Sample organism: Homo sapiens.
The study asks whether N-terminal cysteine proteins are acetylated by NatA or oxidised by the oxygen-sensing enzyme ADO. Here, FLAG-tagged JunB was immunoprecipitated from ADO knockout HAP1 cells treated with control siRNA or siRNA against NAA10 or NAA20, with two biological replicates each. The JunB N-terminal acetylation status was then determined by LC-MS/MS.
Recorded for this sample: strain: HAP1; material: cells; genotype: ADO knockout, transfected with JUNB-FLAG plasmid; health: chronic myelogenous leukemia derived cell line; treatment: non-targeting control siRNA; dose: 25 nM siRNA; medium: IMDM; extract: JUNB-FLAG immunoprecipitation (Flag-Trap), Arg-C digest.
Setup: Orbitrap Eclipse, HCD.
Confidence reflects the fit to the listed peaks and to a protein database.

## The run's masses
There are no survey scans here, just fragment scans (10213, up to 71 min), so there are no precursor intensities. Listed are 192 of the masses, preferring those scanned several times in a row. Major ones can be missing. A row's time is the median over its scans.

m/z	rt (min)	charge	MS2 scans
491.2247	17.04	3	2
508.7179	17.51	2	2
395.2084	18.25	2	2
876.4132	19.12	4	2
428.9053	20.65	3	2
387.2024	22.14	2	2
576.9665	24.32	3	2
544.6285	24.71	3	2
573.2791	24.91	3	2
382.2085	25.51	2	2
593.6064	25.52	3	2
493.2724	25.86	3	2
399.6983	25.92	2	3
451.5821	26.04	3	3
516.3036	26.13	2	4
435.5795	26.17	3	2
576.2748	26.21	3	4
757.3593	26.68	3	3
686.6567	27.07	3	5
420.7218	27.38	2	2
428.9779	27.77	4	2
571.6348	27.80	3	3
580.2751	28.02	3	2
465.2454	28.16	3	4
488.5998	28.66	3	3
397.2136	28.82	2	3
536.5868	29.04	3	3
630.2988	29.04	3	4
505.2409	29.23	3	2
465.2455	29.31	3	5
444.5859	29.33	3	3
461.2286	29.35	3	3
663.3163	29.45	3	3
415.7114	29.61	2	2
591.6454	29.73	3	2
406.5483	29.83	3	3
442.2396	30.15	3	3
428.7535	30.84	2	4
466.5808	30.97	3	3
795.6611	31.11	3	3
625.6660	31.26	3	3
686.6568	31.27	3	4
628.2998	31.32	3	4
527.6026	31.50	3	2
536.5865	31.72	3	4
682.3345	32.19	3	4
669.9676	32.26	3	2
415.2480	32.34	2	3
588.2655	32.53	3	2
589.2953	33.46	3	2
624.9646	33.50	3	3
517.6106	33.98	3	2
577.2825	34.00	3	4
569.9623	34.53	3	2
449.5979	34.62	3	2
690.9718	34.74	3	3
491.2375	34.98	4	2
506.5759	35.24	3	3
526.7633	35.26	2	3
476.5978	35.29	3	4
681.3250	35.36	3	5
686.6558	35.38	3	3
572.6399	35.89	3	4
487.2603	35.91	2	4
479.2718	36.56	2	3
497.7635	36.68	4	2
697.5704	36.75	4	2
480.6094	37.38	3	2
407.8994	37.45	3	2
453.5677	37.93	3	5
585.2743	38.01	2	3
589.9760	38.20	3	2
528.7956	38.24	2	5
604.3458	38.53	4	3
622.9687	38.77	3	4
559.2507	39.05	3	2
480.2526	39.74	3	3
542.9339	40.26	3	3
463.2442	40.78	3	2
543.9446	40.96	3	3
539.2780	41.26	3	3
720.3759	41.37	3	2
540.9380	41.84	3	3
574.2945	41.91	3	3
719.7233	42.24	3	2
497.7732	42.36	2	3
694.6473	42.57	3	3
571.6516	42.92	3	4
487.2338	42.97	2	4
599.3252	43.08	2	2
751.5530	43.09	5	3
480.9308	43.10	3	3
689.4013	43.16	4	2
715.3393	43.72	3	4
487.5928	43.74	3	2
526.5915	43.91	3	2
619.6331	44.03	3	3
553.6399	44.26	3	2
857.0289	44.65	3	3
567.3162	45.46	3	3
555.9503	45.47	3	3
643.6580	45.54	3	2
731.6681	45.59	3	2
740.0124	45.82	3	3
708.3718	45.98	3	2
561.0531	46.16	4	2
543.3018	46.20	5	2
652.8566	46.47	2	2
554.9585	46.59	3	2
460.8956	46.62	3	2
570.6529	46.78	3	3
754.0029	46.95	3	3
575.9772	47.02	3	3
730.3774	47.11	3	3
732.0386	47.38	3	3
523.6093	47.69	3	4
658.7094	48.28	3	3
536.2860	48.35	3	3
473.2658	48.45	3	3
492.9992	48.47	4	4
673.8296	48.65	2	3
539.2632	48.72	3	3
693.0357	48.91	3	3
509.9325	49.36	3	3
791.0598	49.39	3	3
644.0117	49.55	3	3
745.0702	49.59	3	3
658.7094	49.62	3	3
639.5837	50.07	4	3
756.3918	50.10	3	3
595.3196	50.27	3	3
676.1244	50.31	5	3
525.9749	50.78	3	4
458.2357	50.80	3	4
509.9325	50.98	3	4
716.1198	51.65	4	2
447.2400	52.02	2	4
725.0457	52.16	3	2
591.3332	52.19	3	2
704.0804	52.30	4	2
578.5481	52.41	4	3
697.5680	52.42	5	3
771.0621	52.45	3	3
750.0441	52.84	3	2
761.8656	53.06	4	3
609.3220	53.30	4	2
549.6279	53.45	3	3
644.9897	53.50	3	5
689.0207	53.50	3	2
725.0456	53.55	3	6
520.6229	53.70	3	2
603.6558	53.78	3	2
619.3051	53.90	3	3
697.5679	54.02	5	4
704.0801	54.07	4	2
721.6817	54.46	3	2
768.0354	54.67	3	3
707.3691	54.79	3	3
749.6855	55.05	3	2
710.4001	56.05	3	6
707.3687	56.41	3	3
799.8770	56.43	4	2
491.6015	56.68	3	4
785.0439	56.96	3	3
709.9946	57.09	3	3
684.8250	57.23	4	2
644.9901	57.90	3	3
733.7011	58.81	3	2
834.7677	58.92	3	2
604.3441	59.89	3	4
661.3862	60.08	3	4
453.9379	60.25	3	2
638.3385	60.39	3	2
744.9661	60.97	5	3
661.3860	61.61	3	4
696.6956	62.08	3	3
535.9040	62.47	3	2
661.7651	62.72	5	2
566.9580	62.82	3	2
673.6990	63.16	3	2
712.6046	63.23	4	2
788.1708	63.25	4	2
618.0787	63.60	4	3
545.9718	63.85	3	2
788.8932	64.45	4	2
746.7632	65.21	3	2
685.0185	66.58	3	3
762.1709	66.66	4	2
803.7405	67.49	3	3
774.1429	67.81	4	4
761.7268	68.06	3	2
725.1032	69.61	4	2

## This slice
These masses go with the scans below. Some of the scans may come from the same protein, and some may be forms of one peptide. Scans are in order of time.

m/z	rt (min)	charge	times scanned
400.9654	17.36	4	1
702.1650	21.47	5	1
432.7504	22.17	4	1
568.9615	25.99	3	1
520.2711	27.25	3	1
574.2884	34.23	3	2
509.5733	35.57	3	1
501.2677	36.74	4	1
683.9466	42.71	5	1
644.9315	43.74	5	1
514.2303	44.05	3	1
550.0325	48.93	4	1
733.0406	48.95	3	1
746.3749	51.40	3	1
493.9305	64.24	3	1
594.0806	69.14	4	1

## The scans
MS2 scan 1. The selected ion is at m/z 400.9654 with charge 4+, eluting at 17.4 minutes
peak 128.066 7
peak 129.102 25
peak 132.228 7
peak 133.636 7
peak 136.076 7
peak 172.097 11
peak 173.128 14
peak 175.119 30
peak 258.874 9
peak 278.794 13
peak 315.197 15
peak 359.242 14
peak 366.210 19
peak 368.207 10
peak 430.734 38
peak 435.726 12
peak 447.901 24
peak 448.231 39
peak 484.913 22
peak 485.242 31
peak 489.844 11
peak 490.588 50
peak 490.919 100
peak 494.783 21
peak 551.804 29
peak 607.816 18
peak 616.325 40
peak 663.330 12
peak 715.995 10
Likeliest peptide: LQQENKERSEALR
ID confidence: very strong
Protein: Mitogen-activated protein kinase kinase kinase kinase 4 (MAP4K4, O95819)
Peak labels: 175.119 = y_1, 359.242 = y_3, 366.210 = y_6++, 430.734 = y_7++, 494.783 = y_8++, 551.804 = y_9++, 368.207 = y_9+++, 616.325 = y_10++, 435.726 = b_7++, 607.816 = y_10-NH3++

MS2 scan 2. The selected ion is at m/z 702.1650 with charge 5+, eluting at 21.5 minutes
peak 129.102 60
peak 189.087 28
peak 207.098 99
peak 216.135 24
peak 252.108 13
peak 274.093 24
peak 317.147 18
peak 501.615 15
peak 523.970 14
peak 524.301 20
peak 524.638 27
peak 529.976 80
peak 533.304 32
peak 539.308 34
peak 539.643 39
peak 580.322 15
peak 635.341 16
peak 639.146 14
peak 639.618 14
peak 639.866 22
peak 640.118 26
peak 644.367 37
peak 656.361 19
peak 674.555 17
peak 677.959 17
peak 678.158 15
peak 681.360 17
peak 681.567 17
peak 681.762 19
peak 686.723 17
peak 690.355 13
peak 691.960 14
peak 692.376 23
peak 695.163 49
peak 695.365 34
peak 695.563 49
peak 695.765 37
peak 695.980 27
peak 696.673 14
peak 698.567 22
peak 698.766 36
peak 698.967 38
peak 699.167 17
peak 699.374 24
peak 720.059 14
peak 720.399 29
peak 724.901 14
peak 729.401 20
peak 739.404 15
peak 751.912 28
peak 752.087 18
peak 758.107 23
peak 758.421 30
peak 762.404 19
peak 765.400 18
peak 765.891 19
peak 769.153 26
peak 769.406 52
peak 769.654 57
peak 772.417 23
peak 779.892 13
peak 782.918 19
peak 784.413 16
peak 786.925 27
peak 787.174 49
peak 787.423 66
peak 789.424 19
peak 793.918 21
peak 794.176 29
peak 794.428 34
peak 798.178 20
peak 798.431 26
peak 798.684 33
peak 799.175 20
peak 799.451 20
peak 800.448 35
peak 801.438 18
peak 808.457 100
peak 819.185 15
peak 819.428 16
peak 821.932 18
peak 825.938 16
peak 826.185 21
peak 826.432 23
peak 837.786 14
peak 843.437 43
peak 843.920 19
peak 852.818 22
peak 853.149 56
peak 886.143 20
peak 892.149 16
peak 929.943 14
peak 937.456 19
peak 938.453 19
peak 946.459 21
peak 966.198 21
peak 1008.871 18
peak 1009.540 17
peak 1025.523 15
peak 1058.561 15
Likeliest peptide: none found

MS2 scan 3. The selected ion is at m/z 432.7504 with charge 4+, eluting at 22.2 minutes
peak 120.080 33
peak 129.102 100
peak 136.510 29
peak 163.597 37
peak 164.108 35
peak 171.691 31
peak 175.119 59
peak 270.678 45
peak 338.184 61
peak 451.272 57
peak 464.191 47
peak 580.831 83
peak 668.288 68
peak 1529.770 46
Likeliest peptide: KKDPVTKELTHIYR
ID confidence: strong
Protein: Oxysterol-binding protein 1 (OSBP, P22059)
Peak labels: 175.119 = y_1, 338.184 = y_2, 451.272 = y_3, 580.831 = y_9++, 129.102 = b_2++

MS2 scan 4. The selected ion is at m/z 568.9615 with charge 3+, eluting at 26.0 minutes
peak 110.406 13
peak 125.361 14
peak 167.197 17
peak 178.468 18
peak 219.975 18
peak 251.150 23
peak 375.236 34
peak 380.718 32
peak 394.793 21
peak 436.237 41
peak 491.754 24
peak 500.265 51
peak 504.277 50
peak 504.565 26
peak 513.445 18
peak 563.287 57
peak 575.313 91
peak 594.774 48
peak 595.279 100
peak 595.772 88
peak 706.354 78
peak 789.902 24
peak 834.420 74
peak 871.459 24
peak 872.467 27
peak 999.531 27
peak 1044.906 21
Likeliest peptide: KERESLQQMAEVTR
ID confidence: strong
Protein: Glucosidase 2 subunit beta (PRKCSH, P14314)
Peak labels: 375.236 = y_3, 504.277 = y_4, 575.313 = y_5, 706.354 = y_6, 834.420 = y_7, 871.459 = b_7, 436.237 = b_7++, 999.531 = b_8, 500.265 = b_8++, 491.754 = b_8-NH3++, 563.287 = precursor-NH3+++

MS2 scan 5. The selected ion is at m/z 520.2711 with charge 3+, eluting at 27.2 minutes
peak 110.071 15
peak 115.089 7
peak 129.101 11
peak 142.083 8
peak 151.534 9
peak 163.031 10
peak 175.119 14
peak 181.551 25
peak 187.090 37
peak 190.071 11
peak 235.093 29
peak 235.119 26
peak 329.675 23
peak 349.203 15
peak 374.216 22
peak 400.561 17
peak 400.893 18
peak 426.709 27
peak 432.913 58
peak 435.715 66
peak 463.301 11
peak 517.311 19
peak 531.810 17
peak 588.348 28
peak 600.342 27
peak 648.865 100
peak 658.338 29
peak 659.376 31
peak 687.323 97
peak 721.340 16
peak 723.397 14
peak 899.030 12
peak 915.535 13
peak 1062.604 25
Likeliest peptide: MMPHFQKAATQLR
ID confidence: very strong
Protein: Protein disulfide-isomerase A5 (PDIA5, Q14554)
Peak labels: 175.119 = y_1, 517.311 = y_4, 588.348 = y_5, 659.376 = y_6, 915.535 = y_8, 1062.604 = y_9, 531.810 = y_9++, 600.342 = y_10++, 400.561 = y_10+++, 648.865 = y_11++, 432.913 = y_11+++, 235.093 = a_2, 110.071 = H immonium, 400.893 = y_10+++ 13C

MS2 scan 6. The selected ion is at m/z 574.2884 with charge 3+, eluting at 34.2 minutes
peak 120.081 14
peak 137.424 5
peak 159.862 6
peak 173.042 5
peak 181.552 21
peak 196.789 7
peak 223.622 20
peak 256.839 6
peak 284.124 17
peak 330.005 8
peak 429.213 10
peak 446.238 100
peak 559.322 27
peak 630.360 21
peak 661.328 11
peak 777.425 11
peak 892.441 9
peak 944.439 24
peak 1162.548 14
Likeliest peptide: GKTSGTEPADFALPSSR
ID confidence: strong
Protein: TP53-binding protein 1 (TP53BP1, Q12888)
Peak labels: 446.238 = y_4, 223.622 = y_4++, 559.322 = y_5, 630.360 = y_6, 777.425 = y_7, 892.441 = y_8, 661.328 = b_7, 944.439 = b_10, 1162.548 = b_12, 429.213 = y_4-NH3, 284.124 = PAD internal, 120.081 = F immonium

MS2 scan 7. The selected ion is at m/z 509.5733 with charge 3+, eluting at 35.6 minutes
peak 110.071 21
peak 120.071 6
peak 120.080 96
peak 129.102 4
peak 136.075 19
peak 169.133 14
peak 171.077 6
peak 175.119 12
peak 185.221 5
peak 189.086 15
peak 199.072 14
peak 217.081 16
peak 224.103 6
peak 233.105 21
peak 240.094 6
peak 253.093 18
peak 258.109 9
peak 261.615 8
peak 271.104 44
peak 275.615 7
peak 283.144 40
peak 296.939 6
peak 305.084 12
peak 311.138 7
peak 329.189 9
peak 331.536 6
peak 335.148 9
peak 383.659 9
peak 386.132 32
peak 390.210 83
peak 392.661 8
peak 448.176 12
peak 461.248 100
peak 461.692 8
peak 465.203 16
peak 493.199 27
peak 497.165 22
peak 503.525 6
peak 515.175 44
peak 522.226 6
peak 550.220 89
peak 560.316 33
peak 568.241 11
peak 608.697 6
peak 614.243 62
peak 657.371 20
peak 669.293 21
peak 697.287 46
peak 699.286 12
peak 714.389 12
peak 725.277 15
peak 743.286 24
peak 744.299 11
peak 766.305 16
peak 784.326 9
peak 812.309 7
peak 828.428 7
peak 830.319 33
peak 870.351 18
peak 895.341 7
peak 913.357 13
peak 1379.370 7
Likeliest peptide: FYEQMNGPVAGASR
ID confidence: very strong
Protein: Elongation factor 1-delta (EEF1D, P29692)
Peak labels: 175.119 = y_1, 390.210 = y_4, 461.248 = y_5, 560.316 = y_6, 657.371 = y_7, 329.189 = y_7++, 714.389 = y_8, 828.428 = y_9, 311.138 = b_2, 568.241 = b_4, 699.286 = b_5, 870.351 = b_7, 550.220 = b_4-H2O, 283.144 = a_2, 258.109 = EQ internal, 120.080 = F immonium, 136.075 = Y immonium

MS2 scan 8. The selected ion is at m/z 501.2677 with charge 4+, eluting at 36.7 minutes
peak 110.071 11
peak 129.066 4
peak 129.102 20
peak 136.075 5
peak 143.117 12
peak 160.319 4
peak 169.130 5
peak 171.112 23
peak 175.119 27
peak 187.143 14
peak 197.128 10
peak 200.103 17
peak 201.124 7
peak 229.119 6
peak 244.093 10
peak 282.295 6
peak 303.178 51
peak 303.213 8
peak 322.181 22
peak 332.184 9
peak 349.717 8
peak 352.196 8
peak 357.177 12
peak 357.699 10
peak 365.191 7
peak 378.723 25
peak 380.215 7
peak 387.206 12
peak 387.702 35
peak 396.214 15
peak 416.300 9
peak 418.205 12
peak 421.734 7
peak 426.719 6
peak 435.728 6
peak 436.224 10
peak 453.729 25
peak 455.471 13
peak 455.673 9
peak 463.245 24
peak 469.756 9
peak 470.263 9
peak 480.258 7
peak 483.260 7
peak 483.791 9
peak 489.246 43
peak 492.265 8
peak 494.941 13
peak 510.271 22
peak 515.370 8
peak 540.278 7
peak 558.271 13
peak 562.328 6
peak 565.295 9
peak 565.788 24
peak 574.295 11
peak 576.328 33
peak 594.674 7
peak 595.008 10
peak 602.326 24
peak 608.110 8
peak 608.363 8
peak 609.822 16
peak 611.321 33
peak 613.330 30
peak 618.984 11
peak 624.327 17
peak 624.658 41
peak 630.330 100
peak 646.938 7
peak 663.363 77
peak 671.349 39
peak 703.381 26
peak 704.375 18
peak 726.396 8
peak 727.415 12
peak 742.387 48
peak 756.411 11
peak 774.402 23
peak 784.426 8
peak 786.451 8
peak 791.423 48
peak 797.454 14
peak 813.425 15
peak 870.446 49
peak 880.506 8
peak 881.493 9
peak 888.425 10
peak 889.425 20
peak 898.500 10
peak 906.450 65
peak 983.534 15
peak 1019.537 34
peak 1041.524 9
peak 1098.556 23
Likeliest peptide: LGSQRELAQLDQSIC(+57.02)KR
ID confidence: very strong
Protein: Divergent protein kinase domain 2A (DIPK2A, Q8NDZ4)
Peak labels: 175.119 = y_1, 303.213 = y_2, 463.245 = y_3, 576.328 = y_4, 663.363 = y_5, 332.184 = y_5++, 791.423 = y_6, 396.214 = y_6++, 906.450 = y_7, 453.729 = y_7++, 1019.537 = y_8, 510.271 = y_8++, 574.295 = y_9++, 609.822 = y_10++, 611.321 = y_15+++, 630.330 = y_16+++, 171.112 = b_2, 671.349 = b_6, 784.426 = b_7, 983.534 = b_9, 492.265 = b_9++, 774.402 = y_6-NH3, 387.206 = y_6-H2O++, 387.702 = y_6-NH3++, 888.425 = y_7-H2O, 889.425 = y_7-NH3, 565.295 = y_9-H2O++, 565.788 = y_9-NH3++, 483.260 = b_9-H2O++, 143.117 = a_2, 200.103 = AQ internal, 201.124 = SI internal, 229.119 = LD internal, 244.093 = DQ internal, 357.177 = QLD internal
Likely interfering peptide: KQLQDIATLADQR, charge 3, m/z 500.61; its peaks: 303.178 = y_2, 418.205 = y_3, 489.246 = y_4, 602.326 = y_5, 613.330 = b_5, 797.454 = b_7, 898.500 = b_8

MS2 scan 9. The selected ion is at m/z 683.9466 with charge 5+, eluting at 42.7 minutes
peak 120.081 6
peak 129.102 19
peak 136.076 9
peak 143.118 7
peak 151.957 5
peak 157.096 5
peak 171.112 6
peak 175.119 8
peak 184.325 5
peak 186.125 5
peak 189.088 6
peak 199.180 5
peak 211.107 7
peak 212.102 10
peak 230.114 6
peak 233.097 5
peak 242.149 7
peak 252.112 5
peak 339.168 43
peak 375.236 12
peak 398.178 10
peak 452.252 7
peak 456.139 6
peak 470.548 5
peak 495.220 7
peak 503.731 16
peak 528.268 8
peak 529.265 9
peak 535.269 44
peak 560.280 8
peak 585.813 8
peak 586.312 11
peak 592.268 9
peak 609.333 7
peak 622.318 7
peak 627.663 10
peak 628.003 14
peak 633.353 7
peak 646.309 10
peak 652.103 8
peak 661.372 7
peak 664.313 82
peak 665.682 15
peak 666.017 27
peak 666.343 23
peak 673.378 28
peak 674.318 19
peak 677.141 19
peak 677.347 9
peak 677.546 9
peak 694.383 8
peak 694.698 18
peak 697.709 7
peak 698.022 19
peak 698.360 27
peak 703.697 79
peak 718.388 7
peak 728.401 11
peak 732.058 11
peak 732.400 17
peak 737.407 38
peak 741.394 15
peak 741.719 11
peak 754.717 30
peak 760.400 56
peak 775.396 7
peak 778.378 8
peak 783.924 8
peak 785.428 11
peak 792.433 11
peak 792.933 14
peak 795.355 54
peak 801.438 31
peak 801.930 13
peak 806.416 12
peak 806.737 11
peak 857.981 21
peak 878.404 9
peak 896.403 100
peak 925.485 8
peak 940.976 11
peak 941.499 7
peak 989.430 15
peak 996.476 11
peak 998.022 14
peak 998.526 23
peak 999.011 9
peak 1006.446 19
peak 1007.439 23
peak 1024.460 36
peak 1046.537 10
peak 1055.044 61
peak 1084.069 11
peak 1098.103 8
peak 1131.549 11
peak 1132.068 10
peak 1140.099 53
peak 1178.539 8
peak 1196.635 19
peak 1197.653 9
Likeliest peptide: STNKENPSKALIERPSQNNIGIQTMEC(+57.02)SLR
ID confidence: very strong
Protein: TP53-binding protein 1 (TP53BP1, Q12888)
Peak labels: 175.119 = y_1, 375.236 = y_3, 535.269 = y_4, 664.313 = y_5, 795.355 = y_6, 398.178 = y_6++, 896.403 = y_7, 1024.460 = y_8, 189.088 = b_2, 674.318 = b_6, 529.265 = b_10++, 585.813 = b_11++, 627.663 = b_17+++, 998.022 = b_18++, 665.682 = b_18+++, 1055.044 = b_19++, 703.697 = b_19+++, 741.394 = b_20+++, 1140.099 = b_21++, 760.400 = b_21+++, 1196.635 = b_22++, 646.309 = y_5-H2O, 1006.446 = y_8-H2O, 1007.439 = y_8-NH3, 503.731 = y_8-H2O++, 633.353 = b_12-H2O++, 698.360 = b_13-NH3++, 1046.537 = b_19-NH3++, 143.118 = IG-CO internal, 171.112 = IG internal, 212.102 = NP internal, 230.114 = QT internal, 233.097 = TM internal, 242.149 = IQ internal, 628.003 = b_17+++ 13C, 666.017 = b_18+++ 13C, 998.526 = b_18++ 13C

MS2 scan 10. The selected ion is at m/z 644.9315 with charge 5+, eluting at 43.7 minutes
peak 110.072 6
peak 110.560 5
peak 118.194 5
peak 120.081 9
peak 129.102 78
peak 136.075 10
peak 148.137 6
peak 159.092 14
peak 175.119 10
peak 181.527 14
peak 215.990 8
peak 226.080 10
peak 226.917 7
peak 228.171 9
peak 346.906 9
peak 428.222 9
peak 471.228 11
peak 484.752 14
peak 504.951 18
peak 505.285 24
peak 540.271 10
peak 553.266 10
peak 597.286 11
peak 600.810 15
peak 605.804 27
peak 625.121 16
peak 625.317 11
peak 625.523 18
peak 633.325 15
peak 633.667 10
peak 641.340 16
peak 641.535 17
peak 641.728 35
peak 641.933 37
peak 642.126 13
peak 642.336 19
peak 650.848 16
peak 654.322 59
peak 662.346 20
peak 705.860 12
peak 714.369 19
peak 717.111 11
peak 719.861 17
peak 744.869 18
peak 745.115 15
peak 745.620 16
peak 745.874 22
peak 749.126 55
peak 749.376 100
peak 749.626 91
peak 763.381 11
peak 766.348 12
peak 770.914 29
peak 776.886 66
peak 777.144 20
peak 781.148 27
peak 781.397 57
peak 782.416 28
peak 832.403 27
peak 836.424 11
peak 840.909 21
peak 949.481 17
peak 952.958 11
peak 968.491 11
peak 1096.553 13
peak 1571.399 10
Likeliest peptide: unassigned

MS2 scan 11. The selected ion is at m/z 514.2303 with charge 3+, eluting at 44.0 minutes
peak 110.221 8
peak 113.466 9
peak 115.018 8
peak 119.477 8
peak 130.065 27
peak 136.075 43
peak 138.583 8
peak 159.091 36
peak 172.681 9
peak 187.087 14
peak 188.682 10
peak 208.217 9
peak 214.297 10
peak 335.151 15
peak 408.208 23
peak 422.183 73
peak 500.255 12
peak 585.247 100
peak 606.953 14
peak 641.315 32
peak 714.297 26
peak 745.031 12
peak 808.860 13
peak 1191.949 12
Likeliest peptide: LPTEAEWEYSC(+57.02)R
ID confidence: strong
Protein: Formylglycine-generating enzyme (SUMF1, Q8NBK3)
Peak labels: 335.151 = y_2, 422.183 = y_3, 585.247 = y_4, 714.297 = y_5, 641.315 = b_6, 136.075 = Y immonium, 159.091 = W immonium

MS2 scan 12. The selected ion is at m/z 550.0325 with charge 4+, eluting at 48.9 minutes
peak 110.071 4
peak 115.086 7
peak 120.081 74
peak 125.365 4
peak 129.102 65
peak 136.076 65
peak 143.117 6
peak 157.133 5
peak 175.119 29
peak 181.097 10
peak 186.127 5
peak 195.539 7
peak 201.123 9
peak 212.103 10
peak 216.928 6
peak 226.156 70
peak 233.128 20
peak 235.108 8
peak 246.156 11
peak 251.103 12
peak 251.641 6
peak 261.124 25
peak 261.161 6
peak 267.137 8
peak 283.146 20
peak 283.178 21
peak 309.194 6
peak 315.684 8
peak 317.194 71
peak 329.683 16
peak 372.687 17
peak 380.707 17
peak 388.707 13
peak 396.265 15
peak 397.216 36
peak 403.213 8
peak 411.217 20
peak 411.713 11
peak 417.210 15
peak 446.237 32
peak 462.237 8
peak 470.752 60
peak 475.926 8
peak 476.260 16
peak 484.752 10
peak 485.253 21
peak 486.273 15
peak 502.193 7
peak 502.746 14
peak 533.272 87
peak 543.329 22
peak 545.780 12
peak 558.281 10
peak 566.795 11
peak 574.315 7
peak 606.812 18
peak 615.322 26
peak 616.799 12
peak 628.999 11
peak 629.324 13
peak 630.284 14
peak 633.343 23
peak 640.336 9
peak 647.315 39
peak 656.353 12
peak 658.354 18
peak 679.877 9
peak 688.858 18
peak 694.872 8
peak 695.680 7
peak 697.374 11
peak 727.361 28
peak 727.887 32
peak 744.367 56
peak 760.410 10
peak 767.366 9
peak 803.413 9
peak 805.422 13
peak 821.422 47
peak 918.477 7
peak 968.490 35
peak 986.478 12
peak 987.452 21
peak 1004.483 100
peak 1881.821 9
Likeliest peptide: PGKLFDYFPKPYPNSEAAR
ID confidence: very strong
Protein: Cytochrome c1, heme protein, mitochondrial (CYC1, P08574)
Peak labels: 175.119 = y_1, 246.156 = y_2, 317.194 = y_3, 446.237 = y_4, 533.272 = y_5, 267.137 = y_5++, 647.315 = y_6, 744.367 = y_7, 372.687 = y_7++, 1004.483 = y_9, 502.746 = y_9++, 566.795 = y_10++, 615.322 = y_11++, 688.858 = y_12++, 283.178 = b_3, 396.265 = b_4, 543.329 = b_5, 658.354 = b_6, 329.683 = b_6++, 821.422 = b_7, 411.217 = b_7++, 968.490 = b_8, 484.752 = b_8++, 485.253 = b_12+++, 630.284 = y_6-NH3, 986.478 = y_9-H2O, 987.452 = y_9-NH3, 558.281 = y_10-NH3++, 606.812 = y_11-NH3++, 803.413 = b_7-H2O, 545.780 = precursor-NH3++++, 212.103 = PN internal, 226.156 = PK internal, 233.128 = PY-CO internal, 261.124 = PY internal, 261.161 = LF internal, 486.273 = PKPY internal, 697.374 = PKPYPN internal, 120.081 = F immonium, 136.076 = Y immonium

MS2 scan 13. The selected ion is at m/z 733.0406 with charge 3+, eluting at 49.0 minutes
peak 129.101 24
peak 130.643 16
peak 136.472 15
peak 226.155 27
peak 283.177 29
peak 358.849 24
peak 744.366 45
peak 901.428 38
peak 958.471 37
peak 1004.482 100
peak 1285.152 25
Same neutral mass as scan 12, at another charge and at about the same time. Recurring here: that scan's b_3, y_7 and y_9.
Likeliest peptide: PGKLFDYFPKPYPNSEAAR
ID confidence: weak
Protein: Cytochrome c1, heme protein, mitochondrial (CYC1, P08574), if the peptide is right
Peak labels: 744.366 = y_7, 1004.482 = y_9, 901.428 = y_15++, 283.177 = b_3, 226.155 = PK internal

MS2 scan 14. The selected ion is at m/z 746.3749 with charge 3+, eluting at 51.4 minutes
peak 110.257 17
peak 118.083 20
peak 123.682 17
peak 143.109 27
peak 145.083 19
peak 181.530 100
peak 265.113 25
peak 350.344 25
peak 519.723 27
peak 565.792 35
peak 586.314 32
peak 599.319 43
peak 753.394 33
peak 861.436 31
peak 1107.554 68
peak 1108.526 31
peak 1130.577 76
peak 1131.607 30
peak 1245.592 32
Likeliest peptide: RALEEPGPAADPTAFQGPWAR
ID confidence: strong
Protein: Dynein axonemal assembly factor 5 (DNAAF5, Q86Y56)
Peak labels: 586.314 = y_5, 861.436 = y_7, 1130.577 = y_10, 565.792 = y_10++, 1245.592 = y_11, 599.319 = b_5, 753.394 = b_7, 1107.554 = b_11

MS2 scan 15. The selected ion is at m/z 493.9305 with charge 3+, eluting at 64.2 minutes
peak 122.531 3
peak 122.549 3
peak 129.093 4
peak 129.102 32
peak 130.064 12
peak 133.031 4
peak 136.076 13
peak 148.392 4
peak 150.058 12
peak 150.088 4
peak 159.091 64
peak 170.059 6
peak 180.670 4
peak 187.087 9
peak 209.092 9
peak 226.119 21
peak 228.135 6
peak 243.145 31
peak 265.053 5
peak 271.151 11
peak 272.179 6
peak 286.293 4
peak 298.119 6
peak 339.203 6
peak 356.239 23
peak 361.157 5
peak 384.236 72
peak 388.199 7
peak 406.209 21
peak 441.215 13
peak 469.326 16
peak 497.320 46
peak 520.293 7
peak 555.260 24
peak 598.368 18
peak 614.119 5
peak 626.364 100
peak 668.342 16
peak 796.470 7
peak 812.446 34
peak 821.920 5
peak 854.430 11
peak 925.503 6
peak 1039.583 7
Likeliest peptide: RNLIEWLNKYM
ID confidence: very strong
Protein: Carboxymethylenebutenolidase homolog (CMBL, Q96DG6)
Peak labels: 150.058 = y_1, 441.215 = y_3, 555.260 = y_4, 668.342 = y_5, 854.430 = y_6, 271.151 = b_2, 384.236 = b_3, 497.320 = b_4, 626.364 = b_5, 812.446 = b_6, 1039.583 = b_8, 520.293 = b_8++, 356.239 = a_3, 469.326 = a_4, 598.368 = a_5, 228.135 = NL internal, 243.145 = NK internal, 406.209 = NKY internal, 136.076 = Y immonium, 159.091 = W immonium

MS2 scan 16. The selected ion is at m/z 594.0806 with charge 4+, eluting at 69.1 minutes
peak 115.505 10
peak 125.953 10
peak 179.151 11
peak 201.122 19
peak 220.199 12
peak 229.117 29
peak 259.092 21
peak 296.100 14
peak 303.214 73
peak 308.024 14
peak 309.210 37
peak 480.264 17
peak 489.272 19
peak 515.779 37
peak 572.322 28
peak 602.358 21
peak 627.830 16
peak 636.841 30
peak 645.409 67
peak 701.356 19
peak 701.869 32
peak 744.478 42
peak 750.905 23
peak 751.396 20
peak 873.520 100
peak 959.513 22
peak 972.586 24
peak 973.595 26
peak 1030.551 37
Likeliest peptide: VLRYLVEVEELAEEVLADKR
ID confidence: very strong
Protein: p53 and DNA damage-regulated protein 1 (PDRG1, Q9NUG6)
Peak labels: 303.214 = y_2, 489.272 = y_4, 602.358 = y_5, 959.513 = y_8, 480.264 = y_8++, 1030.551 = y_9, 515.779 = y_9++, 572.322 = y_10++, 636.841 = y_11++, 701.356 = y_12++, 750.905 = y_13++, 645.409 = b_5, 744.478 = b_6, 873.520 = b_7, 972.586 = b_8, 627.830 = y_11-H2O++, 201.122 = VE-CO internal, 229.117 = VE internal, 259.092 = EE internal, 973.595 = b_8 13C

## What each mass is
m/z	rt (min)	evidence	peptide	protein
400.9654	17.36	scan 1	LQQENKERSEALR	MAP4K4
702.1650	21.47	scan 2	unknown	-
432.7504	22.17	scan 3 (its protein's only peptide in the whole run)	KKDPVTKELTHIYR	OSBP (rests on one peptide)
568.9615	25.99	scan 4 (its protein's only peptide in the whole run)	KERESLQQMAEVTR	PRKCSH (rests on one peptide)
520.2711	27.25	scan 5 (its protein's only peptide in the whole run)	MMPHFQKAATQLR	PDIA5 (rests on one peptide)
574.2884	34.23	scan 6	GKTSGTEPADFALPSSR	TP53BP1
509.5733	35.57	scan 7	FYEQMNGPVAGASR	EEF1D
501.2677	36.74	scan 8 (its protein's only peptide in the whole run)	LGSQRELAQLDQSIC(+57.02)KR	DIPK2A (rests on one peptide)
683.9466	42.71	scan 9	STNKENPSKALIERPSQNNIGIQTMEC(+57.02)SLR	TP53BP1
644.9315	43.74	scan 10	unknown	-
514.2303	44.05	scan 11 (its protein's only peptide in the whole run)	LPTEAEWEYSC(+57.02)R	SUMF1 (rests on one peptide)
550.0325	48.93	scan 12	PGKLFDYFPKPYPNSEAAR	CYC1
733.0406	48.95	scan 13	PGKLFDYFPKPYPNSEAAR (uncertain)	CYC1, if the peptide is right
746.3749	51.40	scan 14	RALEEPGPAADPTAFQGPWAR	DNAAF5
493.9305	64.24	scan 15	RNLIEWLNKYM	CMBL
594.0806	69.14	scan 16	VLRYLVEVEELAEEVLADKR	PDRG1

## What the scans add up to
- Scans 6 and 9: 2 peptides of TP53-binding protein 1 (TP53BP1, Q12888). These scans cover residues 1133-1162 and 1339-1355 of its 1972 residues.